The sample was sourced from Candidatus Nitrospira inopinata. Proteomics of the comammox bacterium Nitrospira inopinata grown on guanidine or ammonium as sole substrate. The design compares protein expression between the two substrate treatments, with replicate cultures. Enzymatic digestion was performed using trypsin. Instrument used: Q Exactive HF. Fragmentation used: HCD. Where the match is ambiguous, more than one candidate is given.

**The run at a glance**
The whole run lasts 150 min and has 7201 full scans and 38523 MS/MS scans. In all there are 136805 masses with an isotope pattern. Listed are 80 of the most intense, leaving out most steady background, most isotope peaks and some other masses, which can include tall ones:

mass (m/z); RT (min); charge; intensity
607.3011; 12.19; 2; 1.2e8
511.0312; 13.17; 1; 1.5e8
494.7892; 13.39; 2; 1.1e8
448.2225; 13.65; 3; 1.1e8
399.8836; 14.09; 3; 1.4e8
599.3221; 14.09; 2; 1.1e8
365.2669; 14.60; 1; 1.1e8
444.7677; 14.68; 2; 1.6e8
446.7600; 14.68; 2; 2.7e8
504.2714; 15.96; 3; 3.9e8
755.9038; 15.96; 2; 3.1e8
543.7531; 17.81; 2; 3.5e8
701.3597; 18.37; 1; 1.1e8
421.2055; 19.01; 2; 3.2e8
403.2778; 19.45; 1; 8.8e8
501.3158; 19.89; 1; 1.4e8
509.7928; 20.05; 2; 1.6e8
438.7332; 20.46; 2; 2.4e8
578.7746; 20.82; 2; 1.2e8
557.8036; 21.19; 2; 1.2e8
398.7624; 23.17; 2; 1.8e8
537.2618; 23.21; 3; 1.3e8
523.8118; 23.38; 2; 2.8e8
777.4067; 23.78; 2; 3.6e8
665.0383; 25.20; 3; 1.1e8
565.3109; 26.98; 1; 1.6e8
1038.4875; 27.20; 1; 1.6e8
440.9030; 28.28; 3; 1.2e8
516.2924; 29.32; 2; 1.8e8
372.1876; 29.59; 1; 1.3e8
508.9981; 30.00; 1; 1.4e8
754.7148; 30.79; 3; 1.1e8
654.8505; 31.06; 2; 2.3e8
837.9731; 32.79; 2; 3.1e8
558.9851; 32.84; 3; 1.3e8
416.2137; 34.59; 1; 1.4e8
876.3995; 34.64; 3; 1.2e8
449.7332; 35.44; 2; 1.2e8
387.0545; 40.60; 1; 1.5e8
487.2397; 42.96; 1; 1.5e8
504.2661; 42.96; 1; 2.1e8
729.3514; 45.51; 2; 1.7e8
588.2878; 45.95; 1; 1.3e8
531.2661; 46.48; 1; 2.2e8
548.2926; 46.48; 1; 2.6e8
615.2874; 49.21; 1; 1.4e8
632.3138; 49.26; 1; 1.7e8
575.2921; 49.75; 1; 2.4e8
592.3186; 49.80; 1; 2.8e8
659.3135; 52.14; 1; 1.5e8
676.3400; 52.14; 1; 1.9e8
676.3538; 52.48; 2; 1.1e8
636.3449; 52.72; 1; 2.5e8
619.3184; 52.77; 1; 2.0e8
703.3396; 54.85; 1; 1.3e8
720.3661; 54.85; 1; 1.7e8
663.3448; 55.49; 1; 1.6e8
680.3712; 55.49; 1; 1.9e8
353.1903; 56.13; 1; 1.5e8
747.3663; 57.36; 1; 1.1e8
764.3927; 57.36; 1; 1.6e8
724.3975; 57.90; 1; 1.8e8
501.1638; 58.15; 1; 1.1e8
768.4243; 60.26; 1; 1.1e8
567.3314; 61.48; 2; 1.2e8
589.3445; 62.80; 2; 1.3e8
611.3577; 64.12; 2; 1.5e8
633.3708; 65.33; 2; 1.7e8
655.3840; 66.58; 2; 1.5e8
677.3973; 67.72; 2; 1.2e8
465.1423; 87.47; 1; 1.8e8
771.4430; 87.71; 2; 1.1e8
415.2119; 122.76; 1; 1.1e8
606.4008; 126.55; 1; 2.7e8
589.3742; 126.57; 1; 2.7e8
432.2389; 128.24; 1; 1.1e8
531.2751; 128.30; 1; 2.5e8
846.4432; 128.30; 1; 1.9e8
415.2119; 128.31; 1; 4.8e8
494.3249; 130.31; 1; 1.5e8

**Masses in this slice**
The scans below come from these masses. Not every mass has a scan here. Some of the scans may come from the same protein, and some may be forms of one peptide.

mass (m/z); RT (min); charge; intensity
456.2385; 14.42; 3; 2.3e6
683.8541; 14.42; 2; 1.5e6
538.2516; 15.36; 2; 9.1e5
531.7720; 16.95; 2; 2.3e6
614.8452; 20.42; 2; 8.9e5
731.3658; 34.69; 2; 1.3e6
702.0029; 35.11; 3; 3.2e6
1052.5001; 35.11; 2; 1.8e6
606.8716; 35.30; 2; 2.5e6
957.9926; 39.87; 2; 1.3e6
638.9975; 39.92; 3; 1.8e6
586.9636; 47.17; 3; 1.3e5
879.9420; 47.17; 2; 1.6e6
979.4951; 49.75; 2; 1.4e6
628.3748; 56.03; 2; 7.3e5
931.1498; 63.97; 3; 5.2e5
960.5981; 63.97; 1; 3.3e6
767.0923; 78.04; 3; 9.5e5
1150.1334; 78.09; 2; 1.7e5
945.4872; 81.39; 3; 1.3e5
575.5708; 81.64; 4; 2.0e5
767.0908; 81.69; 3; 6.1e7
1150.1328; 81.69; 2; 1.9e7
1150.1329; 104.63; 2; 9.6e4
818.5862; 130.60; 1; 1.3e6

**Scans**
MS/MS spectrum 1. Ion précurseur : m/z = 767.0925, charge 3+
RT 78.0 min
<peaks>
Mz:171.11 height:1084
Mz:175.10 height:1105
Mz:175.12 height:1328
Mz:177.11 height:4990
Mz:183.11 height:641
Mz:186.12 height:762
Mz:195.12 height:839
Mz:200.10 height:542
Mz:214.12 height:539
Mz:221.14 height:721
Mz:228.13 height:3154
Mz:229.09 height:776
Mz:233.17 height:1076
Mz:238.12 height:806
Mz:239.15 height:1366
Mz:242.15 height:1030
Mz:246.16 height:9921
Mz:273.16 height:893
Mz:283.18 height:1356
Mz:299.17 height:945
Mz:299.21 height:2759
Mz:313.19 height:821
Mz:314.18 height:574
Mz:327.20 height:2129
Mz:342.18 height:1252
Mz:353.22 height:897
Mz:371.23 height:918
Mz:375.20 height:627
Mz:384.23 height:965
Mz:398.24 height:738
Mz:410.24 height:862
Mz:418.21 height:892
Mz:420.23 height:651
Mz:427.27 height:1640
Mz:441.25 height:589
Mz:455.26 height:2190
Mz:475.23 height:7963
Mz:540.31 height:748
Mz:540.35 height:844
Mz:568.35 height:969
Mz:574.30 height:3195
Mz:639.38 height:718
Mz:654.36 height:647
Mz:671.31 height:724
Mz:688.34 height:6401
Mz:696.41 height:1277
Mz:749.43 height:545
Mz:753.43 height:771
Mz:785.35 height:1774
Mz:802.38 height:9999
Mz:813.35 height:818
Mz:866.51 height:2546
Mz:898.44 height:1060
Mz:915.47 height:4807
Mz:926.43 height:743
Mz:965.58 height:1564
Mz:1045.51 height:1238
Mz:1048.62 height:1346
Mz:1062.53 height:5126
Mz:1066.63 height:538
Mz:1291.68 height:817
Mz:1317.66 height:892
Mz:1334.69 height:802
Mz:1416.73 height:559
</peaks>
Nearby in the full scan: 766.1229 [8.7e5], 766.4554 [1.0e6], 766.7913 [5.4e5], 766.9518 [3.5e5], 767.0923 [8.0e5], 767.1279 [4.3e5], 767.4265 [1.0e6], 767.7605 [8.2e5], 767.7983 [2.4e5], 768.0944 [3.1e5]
Ranked matches:
  LGGVGAIQAVVTK[+43.0058]FINNVGGDAR, probability 0.90
From: Group 1 truncated hemoglobin (NITINOP_3147, A0A0S4KUQ2, Candidatus Nitrospira)
Assignments: y8 802.38; y2 246.16; y5 475.23; y7 688.34; y10 1062.53; y9 915.47; y6 574.30; b3 228.13; a4 299.21; b10 866.51; b6 455.26; b4 327.20; y8-NH3 785.35; a6 427.27; b11 965.58; b12-H2O 1048.62; y1 175.12; b8 696.41; internal INN 342.18; y10-NH3 1045.51; b2 171.11; y9-NH3 898.44; internal IQ 242.15; b7 568.35; b5 384.23; internal QAV 299.17; internal AVVT 371.23; internal TK[+43.0058] 273.16; y12-NH3 1317.66; y4 418.21; a7 540.35; internal AIQ 313.19; y5^2+ 238.12; y12 1334.69; internal NN 229.09; internal NV-CO 186.12; internal QAVV 398.24; y7-NH3 671.31; internal TK[+43.0058]F 420.23; internal FIN 375.20; internal INNV 441.25; y13-NH3 1416.73; internal QA 200.10; internal NV 214.12; b12 1066.63

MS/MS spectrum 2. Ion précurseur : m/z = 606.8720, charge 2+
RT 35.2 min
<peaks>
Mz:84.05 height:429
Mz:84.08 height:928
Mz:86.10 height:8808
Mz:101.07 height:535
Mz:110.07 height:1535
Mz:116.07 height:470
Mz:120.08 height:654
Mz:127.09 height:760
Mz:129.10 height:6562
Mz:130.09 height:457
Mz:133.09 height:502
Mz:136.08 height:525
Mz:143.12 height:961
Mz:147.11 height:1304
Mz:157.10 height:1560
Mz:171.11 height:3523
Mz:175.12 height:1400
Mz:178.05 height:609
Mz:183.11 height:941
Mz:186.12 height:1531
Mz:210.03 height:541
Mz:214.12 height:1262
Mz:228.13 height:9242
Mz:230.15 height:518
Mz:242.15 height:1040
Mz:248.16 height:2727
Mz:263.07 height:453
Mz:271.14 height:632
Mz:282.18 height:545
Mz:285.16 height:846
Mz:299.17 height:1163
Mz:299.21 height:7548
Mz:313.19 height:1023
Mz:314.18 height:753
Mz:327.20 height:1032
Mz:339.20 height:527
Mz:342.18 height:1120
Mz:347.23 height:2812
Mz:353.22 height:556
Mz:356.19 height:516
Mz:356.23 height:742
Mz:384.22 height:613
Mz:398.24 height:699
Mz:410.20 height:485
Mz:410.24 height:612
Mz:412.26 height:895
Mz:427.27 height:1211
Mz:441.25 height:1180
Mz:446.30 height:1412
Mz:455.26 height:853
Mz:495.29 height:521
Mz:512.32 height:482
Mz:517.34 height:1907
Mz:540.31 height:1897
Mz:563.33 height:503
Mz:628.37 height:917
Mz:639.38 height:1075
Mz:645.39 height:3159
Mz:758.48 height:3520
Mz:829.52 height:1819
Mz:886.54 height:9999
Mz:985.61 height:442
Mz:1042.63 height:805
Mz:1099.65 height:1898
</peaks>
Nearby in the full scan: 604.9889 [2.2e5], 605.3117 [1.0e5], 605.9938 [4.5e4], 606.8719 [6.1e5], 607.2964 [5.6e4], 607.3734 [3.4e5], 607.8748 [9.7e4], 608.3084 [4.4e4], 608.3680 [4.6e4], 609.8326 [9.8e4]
Relative to scan 1, this peptide measures about 1086.53 Da lighter. Recurring here: scan 1's b2, b3, b4, b5 and b6. Moved by the same mass: that scan's y12 to 248.16 (y2 here).
Ranked matches:
  LGGVGAIQAVVTK, probability 0.99
From: Group 1 truncated hemoglobin (NITINOP_3147, A0A0S4KUQ2, Candidatus Nitrospira)
Assignments: y9 886.54; b3 228.13; immonium L/I 86.10; a4 299.21; y1-H2O 129.10; b2 171.11; y7 758.48; y6 645.39; y3 347.23; y2 248.16; y5 517.34; y12 1099.65; y8 829.52; internal GV 157.10; y4 446.30; y1 147.11; internal GGV 214.12; a6 427.27; internal QAV 299.17; internal IQ 242.15; b4 327.20; internal AIQ 313.19; a2 143.12; immonium K-NH3 84.08; y6-NH3 628.37; internal IQAV 412.26; b6 455.26; internal GVGA 285.16; y11 1042.63; a5 356.23; internal QAVV 398.24; internal GGVG 271.14; b5 384.22; immonium Q 101.07; y2-H2O 230.15; y1-NH3 130.09; y10 985.61; immonium Q-NH3 84.05

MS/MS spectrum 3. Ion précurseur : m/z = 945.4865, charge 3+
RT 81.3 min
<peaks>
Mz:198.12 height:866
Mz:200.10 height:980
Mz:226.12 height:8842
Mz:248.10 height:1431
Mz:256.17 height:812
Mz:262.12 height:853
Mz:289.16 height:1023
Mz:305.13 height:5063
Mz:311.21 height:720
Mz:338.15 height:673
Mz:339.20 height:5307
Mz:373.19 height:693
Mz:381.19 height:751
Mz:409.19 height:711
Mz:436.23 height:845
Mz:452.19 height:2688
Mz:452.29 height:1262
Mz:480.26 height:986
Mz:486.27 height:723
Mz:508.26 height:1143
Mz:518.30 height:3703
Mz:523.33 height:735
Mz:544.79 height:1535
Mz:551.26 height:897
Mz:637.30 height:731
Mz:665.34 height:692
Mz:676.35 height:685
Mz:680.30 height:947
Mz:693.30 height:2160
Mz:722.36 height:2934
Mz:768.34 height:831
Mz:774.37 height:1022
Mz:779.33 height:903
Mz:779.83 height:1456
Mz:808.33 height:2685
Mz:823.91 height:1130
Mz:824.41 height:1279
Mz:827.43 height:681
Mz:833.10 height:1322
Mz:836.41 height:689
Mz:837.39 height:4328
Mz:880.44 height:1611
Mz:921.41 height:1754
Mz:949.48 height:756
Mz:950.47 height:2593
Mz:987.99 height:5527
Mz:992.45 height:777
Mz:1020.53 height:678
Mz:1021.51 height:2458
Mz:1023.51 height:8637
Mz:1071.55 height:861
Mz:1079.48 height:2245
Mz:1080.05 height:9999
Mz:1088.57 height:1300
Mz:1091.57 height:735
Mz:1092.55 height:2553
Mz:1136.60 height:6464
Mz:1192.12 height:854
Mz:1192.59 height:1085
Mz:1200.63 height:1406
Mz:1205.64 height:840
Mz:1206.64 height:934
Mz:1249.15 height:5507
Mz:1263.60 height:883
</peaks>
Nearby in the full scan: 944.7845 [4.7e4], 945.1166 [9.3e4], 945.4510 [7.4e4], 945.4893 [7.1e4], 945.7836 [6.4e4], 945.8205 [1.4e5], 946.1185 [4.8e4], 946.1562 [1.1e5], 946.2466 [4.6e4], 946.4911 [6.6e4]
Ranked matches:
  [+43.0058]-FFPQILASQLVNTEDERVADELTR, probability 0.50
From: Iron-containing redox enzyme family protein (NITINOP_0954, A0A0S4KRH4, Candidatus Nitrospira), if the peptide is right
Assignments: y19^2+ 1080.05; internal PQ 226.12; y18^2+ 1023.51; y20^2+ 1136.60; y17^2+ 987.99; y22^2+ 1249.15; internal PQI 339.20; y4 518.30; b19-H2O^2+ 1092.55; y15^2+ 880.44; y9^2+ 544.79; y21^2+ 1200.63; y22^3+ 833.10; y9 1088.57; y14^2+ isotope 824.41; internal PQIL 452.29; y14^2+ 823.91; y13^2+ 774.37; y8^2+ 480.26; internal PQ-CO 198.12; y9-NH3 1071.55; y21-NH3^2+ 1192.12; internal PQILA 523.33; internal FPQI 486.27; internal FPQ 373.19; b5 676.35; b2 338.15

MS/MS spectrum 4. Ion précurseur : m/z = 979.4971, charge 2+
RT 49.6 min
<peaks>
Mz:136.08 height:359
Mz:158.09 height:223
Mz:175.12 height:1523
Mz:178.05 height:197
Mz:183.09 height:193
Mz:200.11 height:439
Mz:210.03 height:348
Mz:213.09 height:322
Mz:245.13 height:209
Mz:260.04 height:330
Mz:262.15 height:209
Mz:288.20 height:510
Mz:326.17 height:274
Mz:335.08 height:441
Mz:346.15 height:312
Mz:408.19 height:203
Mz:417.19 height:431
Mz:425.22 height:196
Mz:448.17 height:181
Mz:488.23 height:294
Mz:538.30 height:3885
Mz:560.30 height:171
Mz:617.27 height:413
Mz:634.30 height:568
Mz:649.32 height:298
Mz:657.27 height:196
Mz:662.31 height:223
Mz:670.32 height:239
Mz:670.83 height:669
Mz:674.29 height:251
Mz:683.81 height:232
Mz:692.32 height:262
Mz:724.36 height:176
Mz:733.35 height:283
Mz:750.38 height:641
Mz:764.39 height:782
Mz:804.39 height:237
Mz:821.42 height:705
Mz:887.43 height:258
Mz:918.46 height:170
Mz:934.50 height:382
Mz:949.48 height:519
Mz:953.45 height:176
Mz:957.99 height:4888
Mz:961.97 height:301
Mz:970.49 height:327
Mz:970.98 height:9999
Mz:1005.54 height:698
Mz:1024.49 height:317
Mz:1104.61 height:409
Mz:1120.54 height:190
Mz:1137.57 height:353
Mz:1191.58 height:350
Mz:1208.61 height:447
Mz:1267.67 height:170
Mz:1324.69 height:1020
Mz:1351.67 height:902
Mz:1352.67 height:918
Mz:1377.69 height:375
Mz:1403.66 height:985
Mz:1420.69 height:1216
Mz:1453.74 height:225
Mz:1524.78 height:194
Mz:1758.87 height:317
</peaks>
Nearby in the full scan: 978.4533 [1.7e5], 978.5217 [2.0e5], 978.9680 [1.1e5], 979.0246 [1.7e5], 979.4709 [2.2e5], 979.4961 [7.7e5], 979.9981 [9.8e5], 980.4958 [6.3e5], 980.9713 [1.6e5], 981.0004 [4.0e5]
Ranked matches:
  [+43.0058]-RYAAEGYVAIAPDLYSR, probability 0.90
From: Dienelactone hydrolase-like enzyme (NITINOP_1987, A0A0S4KT57, Candidatus Nitrospira)
Assignments: p-NH3^2+ 970.98; y4 538.30; y1 175.12; b13 1420.69; y12 1324.69; b13-NH3 1403.66; y7 821.42; y9 1005.54; y6 750.38; b5 634.30; b11 1208.61; b1 200.11; b3-NH3 417.19; b5-NH3 617.27; y10 1104.61; y8 934.50; immonium Y 136.08; b10 1137.57; b11-NH3 1191.58; p-H2O^2+ 970.49; internal PD 213.09; b9 1024.49; y16 1758.87; b2-NH3 346.15; b4-NH3 488.23; y6-NH3 733.35; internal PDL 326.17; b6-NH3 674.29; y7-NH3 804.39; y13 1453.74; y1-NH3 158.09; y2-NH3 245.13; y2 262.15; y3-NH3 408.19; y3 425.22; y14 1524.78; b10-NH3 1120.54; b8 953.45; y11 1267.67

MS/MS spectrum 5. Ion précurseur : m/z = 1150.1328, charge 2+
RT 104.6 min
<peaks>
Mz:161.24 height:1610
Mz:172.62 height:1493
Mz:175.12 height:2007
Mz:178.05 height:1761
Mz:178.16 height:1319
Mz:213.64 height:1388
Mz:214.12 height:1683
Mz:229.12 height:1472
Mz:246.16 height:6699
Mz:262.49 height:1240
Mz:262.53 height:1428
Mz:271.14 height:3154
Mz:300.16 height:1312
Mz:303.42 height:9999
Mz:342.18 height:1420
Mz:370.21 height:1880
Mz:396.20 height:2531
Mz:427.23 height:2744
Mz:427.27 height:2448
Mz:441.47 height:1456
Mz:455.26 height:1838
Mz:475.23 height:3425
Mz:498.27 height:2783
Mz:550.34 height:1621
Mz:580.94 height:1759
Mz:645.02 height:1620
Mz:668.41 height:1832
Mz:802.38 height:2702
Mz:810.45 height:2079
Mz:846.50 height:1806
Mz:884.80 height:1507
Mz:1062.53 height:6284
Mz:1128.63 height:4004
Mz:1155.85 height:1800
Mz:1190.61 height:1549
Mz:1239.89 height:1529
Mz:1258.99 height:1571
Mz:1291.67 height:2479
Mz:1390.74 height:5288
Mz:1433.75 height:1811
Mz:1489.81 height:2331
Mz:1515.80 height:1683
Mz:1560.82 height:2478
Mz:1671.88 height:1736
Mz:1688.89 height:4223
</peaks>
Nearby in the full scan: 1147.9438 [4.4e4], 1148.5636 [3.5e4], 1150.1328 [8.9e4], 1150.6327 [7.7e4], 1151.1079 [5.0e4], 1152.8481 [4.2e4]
The same neutral mass as scan 1, in a different charge state, but 27 min later. A modification may sit on another residue here, which would move the fragments between the two sites. Shared peaks include that scan's y1, y2, y5, y8 and y10.
Ranked matches:
  [+43.0058]-LGGVGAIQAVVTKFINNVGGDAR, probability 0.85
From: Group 1 truncated hemoglobin (NITINOP_3147, A0A0S4KUQ2, Candidatus Nitrospira)
Assignments: y2 246.16; y10 1062.53; y13 1390.74; y16 1688.89; y5 475.23; b3 271.14; b6 498.27; b5 427.23; y8 802.38; y12 1291.67; y15 1560.82; y14 1489.81; b9 810.45; y1 175.12; b4 370.21; y16-NH3 1671.88; b2 214.12; y11 1190.61; internal INN 342.18

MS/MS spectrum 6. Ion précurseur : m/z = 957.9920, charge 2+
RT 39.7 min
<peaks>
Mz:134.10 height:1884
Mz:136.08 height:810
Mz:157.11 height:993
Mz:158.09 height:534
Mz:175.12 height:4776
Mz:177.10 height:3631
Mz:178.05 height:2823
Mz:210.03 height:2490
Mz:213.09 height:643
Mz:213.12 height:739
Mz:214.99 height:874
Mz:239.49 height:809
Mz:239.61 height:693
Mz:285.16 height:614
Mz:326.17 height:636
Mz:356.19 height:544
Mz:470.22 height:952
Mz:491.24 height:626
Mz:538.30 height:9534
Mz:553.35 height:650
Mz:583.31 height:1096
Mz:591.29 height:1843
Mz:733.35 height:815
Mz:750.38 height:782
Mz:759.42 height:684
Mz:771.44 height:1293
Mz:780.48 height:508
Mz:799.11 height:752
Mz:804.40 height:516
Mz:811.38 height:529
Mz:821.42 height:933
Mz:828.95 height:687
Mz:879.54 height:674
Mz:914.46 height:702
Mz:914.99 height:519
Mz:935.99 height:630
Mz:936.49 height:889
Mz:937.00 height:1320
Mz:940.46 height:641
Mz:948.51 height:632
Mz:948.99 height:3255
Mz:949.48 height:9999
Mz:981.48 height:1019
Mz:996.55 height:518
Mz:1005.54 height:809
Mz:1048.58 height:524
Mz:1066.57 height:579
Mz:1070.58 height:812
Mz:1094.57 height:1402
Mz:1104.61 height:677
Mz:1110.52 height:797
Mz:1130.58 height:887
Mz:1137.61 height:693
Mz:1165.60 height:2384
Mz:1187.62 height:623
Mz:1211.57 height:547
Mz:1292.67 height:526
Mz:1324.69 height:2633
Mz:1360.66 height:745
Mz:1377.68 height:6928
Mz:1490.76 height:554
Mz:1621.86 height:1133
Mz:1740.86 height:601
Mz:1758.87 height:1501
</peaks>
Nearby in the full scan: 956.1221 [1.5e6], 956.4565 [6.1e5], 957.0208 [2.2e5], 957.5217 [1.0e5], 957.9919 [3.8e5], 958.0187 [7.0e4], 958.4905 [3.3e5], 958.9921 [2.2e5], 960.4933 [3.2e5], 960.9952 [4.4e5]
Relative to scan 4, this peptide measures about 43.01 Da lighter. The peaks in common include that scan's y1, y4, y6, y7, y9, y10, y12 and y16. Moved by the same mass: scan 4's b5 to 591.29, b9 to 981.48, b10 to 1094.57, b11 to 1165.60, b13 to 1377.68.
Ranked matches:
  RYAAEGYVAIAPDLYSR, probability 0.99
From: Dienelactone hydrolase-like enzyme (NITINOP_1987, A0A0S4KT57, Candidatus Nitrospira)
Assignments: p-NH3^2+ 949.48; y4 538.30; b13 1377.68; y1 175.12; p-H2O^2+ 948.99; y12 1324.69; b11 1165.60; b5 591.29; y16 1758.87; b10 1094.57; b11^2+ 583.31; b9 981.48; y1-H2O 157.11; y7 821.42; y6-NH3 733.35; immonium Y 136.08; y9 1005.54; y6 750.38; b13-NH3 1360.66; a11 1137.61; y10 1104.61; internal PD 213.09; internal PDL 326.17; b9^2+ 491.24; b16 1740.86; a10 1066.57; b14 1490.76; y1-NH3 158.09; b7 811.38; y7-NH3 804.40

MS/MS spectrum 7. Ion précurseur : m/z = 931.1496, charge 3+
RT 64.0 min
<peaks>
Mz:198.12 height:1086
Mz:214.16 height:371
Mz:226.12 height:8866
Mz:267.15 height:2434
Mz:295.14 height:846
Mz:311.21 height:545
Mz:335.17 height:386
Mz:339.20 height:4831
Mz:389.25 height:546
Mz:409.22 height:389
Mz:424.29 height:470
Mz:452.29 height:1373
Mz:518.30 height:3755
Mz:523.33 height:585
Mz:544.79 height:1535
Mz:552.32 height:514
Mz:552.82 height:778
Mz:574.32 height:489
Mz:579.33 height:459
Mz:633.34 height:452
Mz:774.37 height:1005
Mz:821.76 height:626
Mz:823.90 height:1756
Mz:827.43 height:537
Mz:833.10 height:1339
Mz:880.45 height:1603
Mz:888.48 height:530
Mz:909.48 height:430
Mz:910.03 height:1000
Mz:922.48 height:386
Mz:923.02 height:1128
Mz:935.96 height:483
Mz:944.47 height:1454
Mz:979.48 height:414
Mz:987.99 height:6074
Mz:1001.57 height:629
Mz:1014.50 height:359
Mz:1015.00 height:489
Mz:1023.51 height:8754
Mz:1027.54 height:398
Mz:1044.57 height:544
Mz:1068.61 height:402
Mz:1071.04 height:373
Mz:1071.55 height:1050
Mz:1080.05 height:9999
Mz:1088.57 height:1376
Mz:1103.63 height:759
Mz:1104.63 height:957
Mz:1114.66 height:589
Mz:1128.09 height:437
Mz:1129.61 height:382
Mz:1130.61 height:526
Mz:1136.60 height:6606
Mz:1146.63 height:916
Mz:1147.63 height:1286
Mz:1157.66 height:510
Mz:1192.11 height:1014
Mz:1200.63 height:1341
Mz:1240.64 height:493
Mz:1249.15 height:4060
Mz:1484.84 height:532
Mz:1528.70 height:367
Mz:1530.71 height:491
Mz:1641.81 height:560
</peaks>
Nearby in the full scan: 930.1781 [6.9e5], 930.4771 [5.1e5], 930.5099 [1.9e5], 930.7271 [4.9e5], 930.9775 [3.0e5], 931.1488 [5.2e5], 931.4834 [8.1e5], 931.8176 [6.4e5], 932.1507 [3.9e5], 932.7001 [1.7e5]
Ranked matches:
  FFPQILASQLVNTEDERVADELTR, probability 0.99
From: Iron-containing redox enzyme family protein (NITINOP_0954, A0A0S4KRH4, Candidatus Nitrospira)
Assignments: b19^2+ 1080.05; internal PQ 226.12; y18^2+ 1023.51; y20^2+ 1136.60; y17^2+ 987.99; internal PQI 339.20; y22^2+ 1249.15; y4 518.30; a2 267.15; y14^2+ 823.90; y15^2+ 880.45; y9^2+ 544.79; y16^2+ 944.47; y9 1088.57; internal PQIL 452.29; y21^2+ 1200.63; y22^3+ 833.10; internal PQ-CO 198.12; y9-NH3 1071.55; y21-NH3^2+ 1192.11; y13^2+ 774.37; b2 295.14; internal PQILA 523.33; y3 389.25; y22-NH3^2+ 1240.64; y13-NH3 1530.71; y18-NH3^2+ 1015.00; y16-NH3^2+ 935.96; b5 633.34; y20-NH3^2+ 1128.09; y17-NH3^2+ 979.48; y18-H2O^2+ 1014.50

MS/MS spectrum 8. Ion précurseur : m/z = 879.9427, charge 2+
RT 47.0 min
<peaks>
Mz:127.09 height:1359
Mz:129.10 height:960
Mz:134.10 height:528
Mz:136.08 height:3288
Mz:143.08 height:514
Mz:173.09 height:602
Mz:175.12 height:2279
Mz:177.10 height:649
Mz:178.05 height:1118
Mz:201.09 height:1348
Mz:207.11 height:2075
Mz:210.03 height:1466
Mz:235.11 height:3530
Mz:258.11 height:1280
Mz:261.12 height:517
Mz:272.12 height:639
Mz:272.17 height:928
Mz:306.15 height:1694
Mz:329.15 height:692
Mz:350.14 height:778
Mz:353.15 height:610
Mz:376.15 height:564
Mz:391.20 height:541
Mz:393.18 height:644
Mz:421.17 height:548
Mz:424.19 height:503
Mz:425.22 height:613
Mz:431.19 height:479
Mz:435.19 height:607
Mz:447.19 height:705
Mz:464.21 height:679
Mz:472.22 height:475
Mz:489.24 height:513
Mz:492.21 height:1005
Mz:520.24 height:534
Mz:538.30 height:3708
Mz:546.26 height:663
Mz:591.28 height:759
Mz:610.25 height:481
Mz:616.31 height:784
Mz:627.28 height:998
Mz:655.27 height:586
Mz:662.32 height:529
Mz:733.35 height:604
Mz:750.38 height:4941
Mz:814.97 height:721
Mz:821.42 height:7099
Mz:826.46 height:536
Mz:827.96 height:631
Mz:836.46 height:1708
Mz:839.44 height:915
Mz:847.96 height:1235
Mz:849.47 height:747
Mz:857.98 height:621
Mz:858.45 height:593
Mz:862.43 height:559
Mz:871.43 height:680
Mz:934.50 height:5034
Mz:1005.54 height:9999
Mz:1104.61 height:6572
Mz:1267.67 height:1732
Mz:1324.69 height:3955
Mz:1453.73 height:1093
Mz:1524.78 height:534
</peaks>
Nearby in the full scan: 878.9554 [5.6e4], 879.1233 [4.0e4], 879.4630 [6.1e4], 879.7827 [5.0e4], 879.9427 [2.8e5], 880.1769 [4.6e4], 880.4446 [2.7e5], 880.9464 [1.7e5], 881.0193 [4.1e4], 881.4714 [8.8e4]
Against scan 6, this peptide measures about 156.10 Da lighter. Recurring here: that scan's y1, y4, y6, y7, y9, y10 and y12. Moved by the same mass: scan 6's b5 to 435.19 (b4 here), b7 to 655.27 (b6 here).
Ranked matches:
  YAAEGYVAIAPDLYSR, probability 0.99
From: Dienelactone hydrolase-like enzyme (NITINOP_1987, A0A0S4KT57, Candidatus Nitrospira)
Assignments: y9 1005.54; y7 821.42; y10 1104.61; y8 934.50; y6 750.38; y12 1324.69; y4 538.30; b2 235.11; immonium Y 136.08; y1 175.12; a2 207.11; y11 1267.67; b3 306.15; internal AE 201.09; internal AEG 258.11; y13 1453.73; b5 492.21; a6 627.28; internal EGY 350.14; internal AAEG 329.15; p-NH3^2+ 871.43; a5 464.21; internal AAE 272.12; y3 425.22; b4 435.19; y6-NH3 733.35; internal AE-CO 173.09; b6 655.27; internal AEGY 421.17; internal GYVA 391.20; y14 1524.78; internal AA 143.08; internal PDLY 489.24

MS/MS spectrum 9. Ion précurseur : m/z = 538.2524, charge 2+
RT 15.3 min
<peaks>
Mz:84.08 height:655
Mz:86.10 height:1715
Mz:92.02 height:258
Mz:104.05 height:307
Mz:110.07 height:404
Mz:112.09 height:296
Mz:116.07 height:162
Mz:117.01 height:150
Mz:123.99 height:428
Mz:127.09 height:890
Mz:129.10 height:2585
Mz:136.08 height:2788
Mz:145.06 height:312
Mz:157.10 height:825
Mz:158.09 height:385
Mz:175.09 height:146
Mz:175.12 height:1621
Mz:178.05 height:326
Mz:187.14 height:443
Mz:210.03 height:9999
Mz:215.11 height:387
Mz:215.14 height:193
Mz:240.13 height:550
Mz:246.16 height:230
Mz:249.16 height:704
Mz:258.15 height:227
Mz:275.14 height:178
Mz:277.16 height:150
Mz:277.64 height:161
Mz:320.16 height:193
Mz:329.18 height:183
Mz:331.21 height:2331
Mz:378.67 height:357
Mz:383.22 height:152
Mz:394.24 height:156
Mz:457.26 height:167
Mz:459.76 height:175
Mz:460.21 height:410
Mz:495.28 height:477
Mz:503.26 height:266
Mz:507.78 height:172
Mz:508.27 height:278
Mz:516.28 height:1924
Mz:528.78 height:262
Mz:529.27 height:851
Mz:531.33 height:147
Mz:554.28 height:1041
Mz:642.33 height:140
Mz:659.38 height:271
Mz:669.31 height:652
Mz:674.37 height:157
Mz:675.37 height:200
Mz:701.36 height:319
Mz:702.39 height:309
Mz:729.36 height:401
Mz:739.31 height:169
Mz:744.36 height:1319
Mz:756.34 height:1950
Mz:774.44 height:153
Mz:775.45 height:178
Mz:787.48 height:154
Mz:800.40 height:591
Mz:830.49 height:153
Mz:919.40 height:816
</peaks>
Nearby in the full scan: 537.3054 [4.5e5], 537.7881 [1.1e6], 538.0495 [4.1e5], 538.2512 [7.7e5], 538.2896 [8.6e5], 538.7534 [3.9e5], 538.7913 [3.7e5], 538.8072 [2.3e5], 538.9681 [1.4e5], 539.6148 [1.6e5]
Ranked matches:
  [+43.0058]-LYSDGNHAR, probability 0.85
From: Iron-containing redox enzyme family protein (NITINOP_0954, A0A0S4KRH4, Candidatus Nitrospira)
Assignments: immonium Y 136.08; a1 129.10; y7 756.34; immonium L/I 86.10; y1 175.12; y5 554.28; b1 157.10; y8 919.40; y6 669.31; y8^2+ 460.21; immonium H 110.07; y1-NH3 158.09; y7^2+ 378.67; immonium R-NH3 112.09; y2 246.16; b2 320.16; y7-NH3 739.31; y5^2+ 277.64; y3 383.22

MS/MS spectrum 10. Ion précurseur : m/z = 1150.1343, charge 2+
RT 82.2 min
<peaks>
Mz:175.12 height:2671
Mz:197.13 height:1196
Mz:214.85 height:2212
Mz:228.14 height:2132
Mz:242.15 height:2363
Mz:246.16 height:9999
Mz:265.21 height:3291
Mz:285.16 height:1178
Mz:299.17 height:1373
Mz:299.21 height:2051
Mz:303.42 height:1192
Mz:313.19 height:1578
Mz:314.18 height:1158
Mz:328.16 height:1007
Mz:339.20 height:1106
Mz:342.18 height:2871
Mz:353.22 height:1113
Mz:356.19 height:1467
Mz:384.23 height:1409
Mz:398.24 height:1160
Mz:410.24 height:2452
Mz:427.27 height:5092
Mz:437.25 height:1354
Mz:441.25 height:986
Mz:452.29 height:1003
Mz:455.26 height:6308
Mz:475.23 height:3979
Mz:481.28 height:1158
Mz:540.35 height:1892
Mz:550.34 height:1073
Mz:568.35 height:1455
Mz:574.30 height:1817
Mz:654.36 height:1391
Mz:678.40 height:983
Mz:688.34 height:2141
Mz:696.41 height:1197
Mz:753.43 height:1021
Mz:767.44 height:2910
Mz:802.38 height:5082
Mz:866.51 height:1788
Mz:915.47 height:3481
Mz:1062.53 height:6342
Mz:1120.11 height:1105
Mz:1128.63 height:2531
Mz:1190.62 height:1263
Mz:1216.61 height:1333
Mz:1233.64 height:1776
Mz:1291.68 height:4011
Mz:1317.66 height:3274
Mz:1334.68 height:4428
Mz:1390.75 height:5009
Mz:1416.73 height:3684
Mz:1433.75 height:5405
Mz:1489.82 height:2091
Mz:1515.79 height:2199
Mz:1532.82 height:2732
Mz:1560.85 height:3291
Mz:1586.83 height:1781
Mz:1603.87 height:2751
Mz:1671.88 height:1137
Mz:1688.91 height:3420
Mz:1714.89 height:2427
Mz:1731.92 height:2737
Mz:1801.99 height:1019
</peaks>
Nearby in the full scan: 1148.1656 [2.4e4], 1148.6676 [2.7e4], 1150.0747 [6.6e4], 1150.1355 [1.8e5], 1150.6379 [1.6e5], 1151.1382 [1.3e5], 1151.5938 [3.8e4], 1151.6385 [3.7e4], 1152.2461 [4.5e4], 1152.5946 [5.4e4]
The same neutral mass as scan 1, in a different charge state, but 4 min later. Shared peaks include that scan's y2, y5, y6, y7, y8, y9, y10 and y12.
Ranked matches:
  LGGVGAIQAVVTK[+43.0058]FINNVGGDAR, probability 0.90
From: Group 1 truncated hemoglobin (NITINOP_3147, A0A0S4KUQ2, Candidatus Nitrospira)
Assignments: y2 246.16; y10 1062.53; b6 455.26; y13 1433.75; a6 427.27; y8 802.38; y12 1334.68; y5 475.23; y13-NH3 1416.73; y9 915.47; y12-NH3 1317.66; b9 767.44; internal INN 342.18; y15 1603.87; y16 1731.92; y14 1532.82; y1 175.12; y16-NH3 1714.89; internal IQ 242.15; y14-NH3 1515.79; y7 688.34; b3 228.14; a7 540.35; y6 574.30; b10 866.51; y15-NH3 1586.83; y11 1233.64; internal AIQ 313.19; b7 568.35; b5 384.23; internal QAV 299.17; b6-H2O 437.25; y11-NH3 1216.61; b8 696.41; internal GVGA 285.16; internal QAVV 398.24; b7-H2O 550.34; internal NNV 328.16; internal INNV 441.25; b8-H2O 678.40

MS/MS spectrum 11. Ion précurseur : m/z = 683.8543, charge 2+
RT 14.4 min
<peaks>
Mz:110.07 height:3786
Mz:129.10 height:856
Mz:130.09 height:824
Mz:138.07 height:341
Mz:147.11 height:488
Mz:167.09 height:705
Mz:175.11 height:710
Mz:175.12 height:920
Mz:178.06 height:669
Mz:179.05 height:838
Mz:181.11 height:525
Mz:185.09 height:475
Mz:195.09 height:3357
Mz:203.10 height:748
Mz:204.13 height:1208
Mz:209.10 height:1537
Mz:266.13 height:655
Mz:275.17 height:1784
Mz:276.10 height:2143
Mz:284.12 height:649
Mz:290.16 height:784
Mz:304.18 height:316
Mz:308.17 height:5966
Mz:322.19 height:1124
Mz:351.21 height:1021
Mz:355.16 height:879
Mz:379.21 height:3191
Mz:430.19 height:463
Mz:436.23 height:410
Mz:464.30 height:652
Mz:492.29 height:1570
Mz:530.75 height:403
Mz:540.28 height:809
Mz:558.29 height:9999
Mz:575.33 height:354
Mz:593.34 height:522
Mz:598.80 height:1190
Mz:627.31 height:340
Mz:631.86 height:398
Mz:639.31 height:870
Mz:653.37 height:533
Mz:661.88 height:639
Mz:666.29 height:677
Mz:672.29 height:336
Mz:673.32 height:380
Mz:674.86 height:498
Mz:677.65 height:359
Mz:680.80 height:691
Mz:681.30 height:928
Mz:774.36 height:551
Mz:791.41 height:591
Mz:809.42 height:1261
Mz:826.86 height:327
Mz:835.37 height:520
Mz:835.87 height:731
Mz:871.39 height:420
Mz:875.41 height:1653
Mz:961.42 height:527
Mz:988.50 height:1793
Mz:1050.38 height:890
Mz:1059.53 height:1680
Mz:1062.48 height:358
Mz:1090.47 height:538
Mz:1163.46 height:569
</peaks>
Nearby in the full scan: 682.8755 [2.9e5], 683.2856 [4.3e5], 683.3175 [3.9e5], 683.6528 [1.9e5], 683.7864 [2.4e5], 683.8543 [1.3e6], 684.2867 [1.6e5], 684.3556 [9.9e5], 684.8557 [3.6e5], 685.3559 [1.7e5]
Ranked matches:
  LGHALTTDPGEAGK, probability 0.99
From: Dienelactone hydrolase-like enzyme (NITINOP_1987, A0A0S4KT57, Candidatus Nitrospira)
Assignments: y6 558.29; b3 308.17; immonium H 110.07; internal GH 195.09; b4 379.21; y10 988.50; y3 275.17; y11 1059.53; y9 875.41; b5 492.29; internal HA 209.10; b8 809.42; y2 204.13; y12^2+ 598.80; internal HAL 322.19; a4 351.21; internal PGEA 355.16; y1-H2O 129.10; y1-NH3 130.09; y6-H2O 540.28; b3-H2O 290.16; internal TT 203.10; internal TT-CO 175.11; internal GH-CO 167.09; internal GHA 266.13; a5 464.30; internal PGE 284.12; b8-H2O 791.41; y8 774.36; internal HA-CO 181.11; b6 593.34; y1 147.11; internal TT-H2O 185.09; y7 673.32; b6-H2O 575.33; y13^2+ 627.31

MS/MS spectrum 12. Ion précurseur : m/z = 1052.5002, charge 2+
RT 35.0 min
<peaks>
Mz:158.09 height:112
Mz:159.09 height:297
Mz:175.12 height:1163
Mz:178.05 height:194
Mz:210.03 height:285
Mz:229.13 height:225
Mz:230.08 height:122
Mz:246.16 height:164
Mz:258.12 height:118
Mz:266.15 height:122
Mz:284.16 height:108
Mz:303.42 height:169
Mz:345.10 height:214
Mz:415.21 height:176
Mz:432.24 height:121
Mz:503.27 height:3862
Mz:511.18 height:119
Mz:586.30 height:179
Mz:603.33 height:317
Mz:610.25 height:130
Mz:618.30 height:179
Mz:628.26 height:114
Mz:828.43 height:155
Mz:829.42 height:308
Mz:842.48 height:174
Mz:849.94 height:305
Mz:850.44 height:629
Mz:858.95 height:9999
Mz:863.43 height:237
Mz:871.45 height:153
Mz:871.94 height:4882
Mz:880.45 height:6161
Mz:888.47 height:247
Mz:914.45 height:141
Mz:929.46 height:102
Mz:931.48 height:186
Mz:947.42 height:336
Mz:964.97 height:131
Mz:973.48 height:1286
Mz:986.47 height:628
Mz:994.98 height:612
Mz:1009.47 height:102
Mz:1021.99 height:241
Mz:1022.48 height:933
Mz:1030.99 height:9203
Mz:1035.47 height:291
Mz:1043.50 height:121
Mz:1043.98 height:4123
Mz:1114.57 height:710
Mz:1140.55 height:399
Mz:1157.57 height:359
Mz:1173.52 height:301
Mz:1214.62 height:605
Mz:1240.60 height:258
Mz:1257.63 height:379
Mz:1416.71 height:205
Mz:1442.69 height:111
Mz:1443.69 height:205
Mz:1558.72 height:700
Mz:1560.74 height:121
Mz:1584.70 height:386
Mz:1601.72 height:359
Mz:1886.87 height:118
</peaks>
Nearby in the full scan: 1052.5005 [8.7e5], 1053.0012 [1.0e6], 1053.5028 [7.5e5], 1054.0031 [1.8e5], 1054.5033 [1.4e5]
Ranked matches:
  DNDPSVYRPEAAK[+43.0058]DAWAR, probability 0.85
From: Dienelactone hydrolase-like enzyme (NITINOP_1987, A0A0S4KT57, Candidatus Nitrospira)
Assignments: y15^2+ 880.45; y15-NH3^2+ 871.94; p-NH3^2+ 1043.98; y4 503.27; y1 175.12; y17-NH3^2+ 986.47; y17^2+ 994.98; y10-NH3 1140.55; b14-NH3 1584.70; y10 1157.57; b14 1601.72; b8 947.42; internal PSVYR 603.33; b10 1173.52; immonium W 159.09; y2-NH3 229.13; b3 345.10; y8 931.48; y5 618.30; y3-NH3 415.21; y2 246.16; y15-H2O^2+ 871.45; y8-NH3 914.45; b6-H2O 610.25; b2 230.08; internal PSV-H2O 266.15; y3 432.24; p-H2O^2+ 1043.50; b5-H2O 511.18; internal AW 258.12; b6 628.26; y1-NH3 158.09; internal PSV 284.16; y16-NH3^2+ 929.46

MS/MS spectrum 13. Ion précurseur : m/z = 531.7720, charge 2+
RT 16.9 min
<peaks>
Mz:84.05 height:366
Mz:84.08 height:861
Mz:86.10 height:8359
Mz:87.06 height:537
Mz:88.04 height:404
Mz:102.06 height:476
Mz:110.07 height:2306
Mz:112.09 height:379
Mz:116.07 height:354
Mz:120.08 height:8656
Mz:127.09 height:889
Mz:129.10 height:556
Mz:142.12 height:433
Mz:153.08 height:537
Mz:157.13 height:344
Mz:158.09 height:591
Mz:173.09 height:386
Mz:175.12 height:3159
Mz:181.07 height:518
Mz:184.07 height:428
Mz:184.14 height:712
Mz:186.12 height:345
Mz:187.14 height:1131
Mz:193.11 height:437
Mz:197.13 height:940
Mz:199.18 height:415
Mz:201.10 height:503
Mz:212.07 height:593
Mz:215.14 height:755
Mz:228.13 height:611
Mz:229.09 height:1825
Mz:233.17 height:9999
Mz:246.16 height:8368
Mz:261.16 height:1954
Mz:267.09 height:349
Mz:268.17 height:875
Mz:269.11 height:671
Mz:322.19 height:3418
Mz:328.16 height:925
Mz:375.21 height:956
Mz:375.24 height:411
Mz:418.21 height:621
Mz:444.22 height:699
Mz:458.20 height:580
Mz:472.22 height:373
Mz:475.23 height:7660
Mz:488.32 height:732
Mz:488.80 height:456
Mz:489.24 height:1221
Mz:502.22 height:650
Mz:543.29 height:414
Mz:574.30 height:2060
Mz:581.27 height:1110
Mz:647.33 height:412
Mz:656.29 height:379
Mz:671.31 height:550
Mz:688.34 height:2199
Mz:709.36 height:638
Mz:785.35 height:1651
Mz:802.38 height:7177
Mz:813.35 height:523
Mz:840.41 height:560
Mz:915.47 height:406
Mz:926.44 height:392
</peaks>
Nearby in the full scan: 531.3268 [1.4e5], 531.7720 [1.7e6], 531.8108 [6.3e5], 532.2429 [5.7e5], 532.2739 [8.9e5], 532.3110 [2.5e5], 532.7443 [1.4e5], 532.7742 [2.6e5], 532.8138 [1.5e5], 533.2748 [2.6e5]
Relative to scan 5, the neutral mass is about 1236.72 Da lighter. Recurring here: scan 5's y1, y2, y5 and y8.
Ranked matches:
  FINNVGGDAR, probability 0.99
From: Group 1 truncated hemoglobin (NITINOP_3147, A0A0S4KUQ2, Candidatus Nitrospira)
Assignments: a2 233.17; immonium F 120.08; y2 246.16; immonium L/I 86.10; y5 475.23; y8 802.38; y1 175.12; y7 688.34; y6 574.30; b2 261.16; internal NN 229.09; y8-NH3 785.35; b4 489.24; b3 375.21; internal NNV 328.16; y4 418.21; internal IN 228.13; y1-NH3 158.09; y5-NH3 458.20; y7-NH3 671.31; immonium N 87.06; internal NN-CO 201.10; y9 915.47; immonium D 88.04; immonium R-NH3 112.09; b4-NH3 472.22

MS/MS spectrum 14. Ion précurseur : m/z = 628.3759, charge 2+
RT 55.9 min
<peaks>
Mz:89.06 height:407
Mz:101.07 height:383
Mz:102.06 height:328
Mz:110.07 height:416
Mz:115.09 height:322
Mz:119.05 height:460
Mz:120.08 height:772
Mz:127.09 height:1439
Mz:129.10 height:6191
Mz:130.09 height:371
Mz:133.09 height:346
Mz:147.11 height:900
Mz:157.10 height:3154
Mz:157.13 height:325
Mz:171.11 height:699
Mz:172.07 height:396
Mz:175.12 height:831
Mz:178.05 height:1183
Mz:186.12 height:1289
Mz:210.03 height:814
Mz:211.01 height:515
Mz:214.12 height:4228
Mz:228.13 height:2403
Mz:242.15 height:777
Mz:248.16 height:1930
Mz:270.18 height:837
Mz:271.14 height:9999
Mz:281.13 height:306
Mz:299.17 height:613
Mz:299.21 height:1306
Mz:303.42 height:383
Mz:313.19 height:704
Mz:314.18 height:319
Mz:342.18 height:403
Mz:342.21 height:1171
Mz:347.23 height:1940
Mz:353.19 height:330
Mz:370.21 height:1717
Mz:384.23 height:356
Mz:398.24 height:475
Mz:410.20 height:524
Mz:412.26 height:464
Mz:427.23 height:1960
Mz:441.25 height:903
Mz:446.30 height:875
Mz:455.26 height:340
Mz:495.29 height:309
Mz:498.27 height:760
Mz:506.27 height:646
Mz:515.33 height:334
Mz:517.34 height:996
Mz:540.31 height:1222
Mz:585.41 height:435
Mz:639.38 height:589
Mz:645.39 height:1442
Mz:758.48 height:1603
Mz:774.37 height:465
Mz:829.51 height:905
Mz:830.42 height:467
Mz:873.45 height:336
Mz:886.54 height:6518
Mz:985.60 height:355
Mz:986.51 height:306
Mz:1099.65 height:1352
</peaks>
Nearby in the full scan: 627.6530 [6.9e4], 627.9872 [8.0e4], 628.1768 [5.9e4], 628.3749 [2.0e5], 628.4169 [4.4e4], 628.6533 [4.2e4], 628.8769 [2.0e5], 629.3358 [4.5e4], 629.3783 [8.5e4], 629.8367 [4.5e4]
Against scan 2, the neutral mass is about 43.01 Da heavier. The peaks in common include scan 2's y4, y5, y6, y7, y8, y9, y10 and y12. Shifted by that mass: that scan's b2 to 214.12, b3 to 271.14, b4 to 370.21, b5 to 427.23, b6 to 498.27.
Ranked matches:
  [+43.0058]-LGGVGAIQAVVTK, probability 0.90
From: Group 1 truncated hemoglobin (NITINOP_3147, A0A0S4KUQ2, Candidatus Nitrospira)
Assignments: b3 271.14; y9 886.54; a1 129.10; b2 214.12; b1 157.10; internal VGA 228.13; b5 427.23; y3 347.23; y2 248.16; b4 370.21; y7 758.48; y6 645.39; y12 1099.65; a2 186.12; a4 342.21; y5 517.34; y8 829.51; y1 147.11; y4 446.30; internal AVV 270.18; internal IQ 242.15; b6 498.27; internal AIQ 313.19; internal AV 171.11; internal QAV 299.17; internal QAVV 398.24; internal IQAV 412.26; immonium Q 101.07; y1-NH3 130.09; internal AIQA 384.23; y10 985.60

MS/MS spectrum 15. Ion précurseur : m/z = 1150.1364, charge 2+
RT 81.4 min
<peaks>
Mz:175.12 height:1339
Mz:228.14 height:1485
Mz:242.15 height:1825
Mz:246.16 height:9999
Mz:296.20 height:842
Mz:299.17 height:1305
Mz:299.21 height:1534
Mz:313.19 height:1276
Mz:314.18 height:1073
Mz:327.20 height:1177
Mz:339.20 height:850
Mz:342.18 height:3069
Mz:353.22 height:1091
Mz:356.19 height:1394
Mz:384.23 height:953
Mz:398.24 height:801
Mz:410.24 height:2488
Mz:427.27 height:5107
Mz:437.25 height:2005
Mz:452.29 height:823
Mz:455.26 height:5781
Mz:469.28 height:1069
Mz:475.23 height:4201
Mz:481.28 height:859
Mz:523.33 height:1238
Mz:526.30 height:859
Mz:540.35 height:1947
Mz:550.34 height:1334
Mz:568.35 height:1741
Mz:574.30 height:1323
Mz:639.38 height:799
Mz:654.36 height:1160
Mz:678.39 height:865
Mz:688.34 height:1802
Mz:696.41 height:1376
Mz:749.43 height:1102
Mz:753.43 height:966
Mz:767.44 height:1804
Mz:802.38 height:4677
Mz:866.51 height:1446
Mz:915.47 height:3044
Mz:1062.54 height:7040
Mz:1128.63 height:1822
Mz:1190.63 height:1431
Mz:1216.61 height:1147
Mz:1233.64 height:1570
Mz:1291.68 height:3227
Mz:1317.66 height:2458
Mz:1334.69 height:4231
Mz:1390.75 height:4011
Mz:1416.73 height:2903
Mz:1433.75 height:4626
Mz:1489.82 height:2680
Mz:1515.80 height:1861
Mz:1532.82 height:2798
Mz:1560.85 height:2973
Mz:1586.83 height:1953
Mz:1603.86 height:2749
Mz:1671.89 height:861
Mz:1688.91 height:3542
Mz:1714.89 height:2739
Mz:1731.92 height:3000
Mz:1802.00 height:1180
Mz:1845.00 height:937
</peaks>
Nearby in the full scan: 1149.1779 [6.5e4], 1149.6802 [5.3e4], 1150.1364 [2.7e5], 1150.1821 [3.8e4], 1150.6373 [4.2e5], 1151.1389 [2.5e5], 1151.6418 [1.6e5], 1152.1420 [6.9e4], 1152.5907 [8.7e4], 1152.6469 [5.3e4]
Same neutral mass as scan 1, in a different charge state, but 3 min later. The peaks in common include that scan's y2, y5, y6, y7, y8, y9, y10 and y12.
Ranked matches:
  LGGVGAIQAVVTK[+43.0058]FINNVGGDAR, probability 0.90
From: Group 1 truncated hemoglobin (NITINOP_3147, A0A0S4KUQ2, Candidatus Nitrospira)
Assignments: y2 246.16; y10 1062.54; b6 455.26; a6 427.27; y8 802.38; y13 1433.75; y12 1334.69; y5 475.23; internal INN 342.18; y9 915.47; y16 1731.92; y13-NH3 1416.73; y14 1532.82; y15 1603.86; y16-NH3 1714.89; y12-NH3 1317.66; b6-H2O 437.25; y15-NH3 1586.83; a7 540.35; y14-NH3 1515.80; internal IQ 242.15; b9 767.44; y7 688.34; b7 568.35; y11 1233.64; a4 299.21; b3 228.14; b10 866.51; b8 696.41; y1 175.12; b7-H2O 550.34; y6 574.30; internal QAV 299.17; internal AIQ 313.19; b4 327.20; y11-NH3 1216.61; b5 384.23; y17 1845.00; b8-H2O 678.39; internal QAVV 398.24

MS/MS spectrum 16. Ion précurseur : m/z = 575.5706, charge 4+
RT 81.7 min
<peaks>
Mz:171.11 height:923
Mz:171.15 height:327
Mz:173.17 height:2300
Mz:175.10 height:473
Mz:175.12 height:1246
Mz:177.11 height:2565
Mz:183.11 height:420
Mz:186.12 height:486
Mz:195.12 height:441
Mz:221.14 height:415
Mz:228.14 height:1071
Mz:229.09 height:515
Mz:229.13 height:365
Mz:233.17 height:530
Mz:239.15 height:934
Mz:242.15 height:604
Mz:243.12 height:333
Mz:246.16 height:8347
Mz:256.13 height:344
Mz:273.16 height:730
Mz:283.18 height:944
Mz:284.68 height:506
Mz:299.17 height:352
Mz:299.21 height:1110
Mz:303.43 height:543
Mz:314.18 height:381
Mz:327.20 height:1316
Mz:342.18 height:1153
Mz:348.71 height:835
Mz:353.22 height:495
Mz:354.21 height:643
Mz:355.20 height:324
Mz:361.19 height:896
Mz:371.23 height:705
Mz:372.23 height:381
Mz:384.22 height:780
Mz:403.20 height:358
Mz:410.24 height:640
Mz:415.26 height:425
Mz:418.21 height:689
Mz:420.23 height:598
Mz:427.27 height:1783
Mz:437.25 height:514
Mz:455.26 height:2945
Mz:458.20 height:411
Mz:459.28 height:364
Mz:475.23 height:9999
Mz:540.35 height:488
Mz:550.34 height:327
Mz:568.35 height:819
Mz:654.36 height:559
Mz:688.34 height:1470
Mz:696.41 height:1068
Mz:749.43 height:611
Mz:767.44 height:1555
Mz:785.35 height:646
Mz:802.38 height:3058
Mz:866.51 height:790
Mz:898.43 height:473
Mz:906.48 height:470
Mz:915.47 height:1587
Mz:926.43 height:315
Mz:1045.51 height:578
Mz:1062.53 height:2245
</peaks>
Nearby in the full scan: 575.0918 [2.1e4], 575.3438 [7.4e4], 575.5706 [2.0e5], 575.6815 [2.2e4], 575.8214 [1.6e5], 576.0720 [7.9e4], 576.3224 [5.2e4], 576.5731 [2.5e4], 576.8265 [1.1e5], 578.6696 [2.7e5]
Ranked matches: none found

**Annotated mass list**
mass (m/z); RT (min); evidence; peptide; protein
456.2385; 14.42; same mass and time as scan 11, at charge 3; LGHALTTDPGEAGK; Dienelactone hydrolase-like enzyme (A0A0S4KT57)
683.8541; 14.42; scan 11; LGHALTTDPGEAGK; Dienelactone hydrolase-like enzyme (A0A0S4KT57)
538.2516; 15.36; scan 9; [+43.0058]-LYSDGNHAR; Iron-containing redox enzyme family protein (A0A0S4KRH4)
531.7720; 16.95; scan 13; FINNVGGDAR; Group 1 truncated hemoglobin (A0A0S4KUQ2)
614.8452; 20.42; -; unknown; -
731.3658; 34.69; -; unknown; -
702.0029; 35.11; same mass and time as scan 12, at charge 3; DNDPSVYRPEAAK[+43.0058]DAWAR; Dienelactone hydrolase-like enzyme (A0A0S4KT57)
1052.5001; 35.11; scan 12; DNDPSVYRPEAAK[+43.0058]DAWAR; Dienelactone hydrolase-like enzyme (A0A0S4KT57)
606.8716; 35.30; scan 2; LGGVGAIQAVVTK; Group 1 truncated hemoglobin (A0A0S4KUQ2)
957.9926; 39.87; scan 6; RYAAEGYVAIAPDLYSR; Dienelactone hydrolase-like enzyme (A0A0S4KT57)
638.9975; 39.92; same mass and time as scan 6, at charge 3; RYAAEGYVAIAPDLYSR; Dienelactone hydrolase-like enzyme (A0A0S4KT57)
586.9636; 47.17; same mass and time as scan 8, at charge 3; YAAEGYVAIAPDLYSR; Dienelactone hydrolase-like enzyme (A0A0S4KT57)
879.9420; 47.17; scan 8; YAAEGYVAIAPDLYSR; Dienelactone hydrolase-like enzyme (A0A0S4KT57)
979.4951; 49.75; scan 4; [+43.0058]-RYAAEGYVAIAPDLYSR; Dienelactone hydrolase-like enzyme (A0A0S4KT57)
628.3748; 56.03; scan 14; [+43.0058]-LGGVGAIQAVVTK; Group 1 truncated hemoglobin (A0A0S4KUQ2)
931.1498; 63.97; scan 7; FFPQILASQLVNTEDERVADELTR; Iron-containing redox enzyme family protein (A0A0S4KRH4)
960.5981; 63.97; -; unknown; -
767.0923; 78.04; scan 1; LGGVGAIQAVVTK[+43.0058]FINNVGGDAR; Group 1 truncated hemoglobin (A0A0S4KUQ2)
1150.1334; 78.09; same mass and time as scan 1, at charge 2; LGGVGAIQAVVTK[+43.0058]FINNVGGDAR; Group 1 truncated hemoglobin (A0A0S4KUQ2)
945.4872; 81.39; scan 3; [+43.0058]-FFPQILASQLVNTEDERVADELTR (only a guess); Iron-containing redox enzyme family protein (A0A0S4KRH4), if the peptide is right
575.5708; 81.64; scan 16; unknown; -
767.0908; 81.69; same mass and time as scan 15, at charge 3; LGGVGAIQAVVTK[+43.0058]FINNVGGDAR; Group 1 truncated hemoglobin (A0A0S4KUQ2)
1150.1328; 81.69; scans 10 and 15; LGGVGAIQAVVTK[+43.0058]FINNVGGDAR; Group 1 truncated hemoglobin (A0A0S4KUQ2)
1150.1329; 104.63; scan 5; [+43.0058]-LGGVGAIQAVVTKFINNVGGDAR; Group 1 truncated hemoglobin (A0A0S4KUQ2)
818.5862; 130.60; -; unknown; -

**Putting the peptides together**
- Scans 1, 2, 5, 10, 13, 14 and 15: 3 peptides of Group 1 truncated hemoglobin (NITINOP_3147, A0A0S4KUQ2, Candidatus Nitrospira). These scans cover residues 36-58 of its 147 residues.
- Scans 4, 6, 8, 11 and 12: 4 peptides of Dienelactone hydrolase-like enzyme (NITINOP_1987, A0A0S4KT57, Candidatus Nitrospira). These scans cover residues 54-84 and 207-224 of its 234 residues.
- Scans 7 and 9: 2 peptides of Iron-containing redox enzyme family protein (NITINOP_0954, A0A0S4KRH4, Candidatus Nitrospira). These scans cover residues 48-71 and 123-131 of its 242 residues. Scan 3 may belong here too.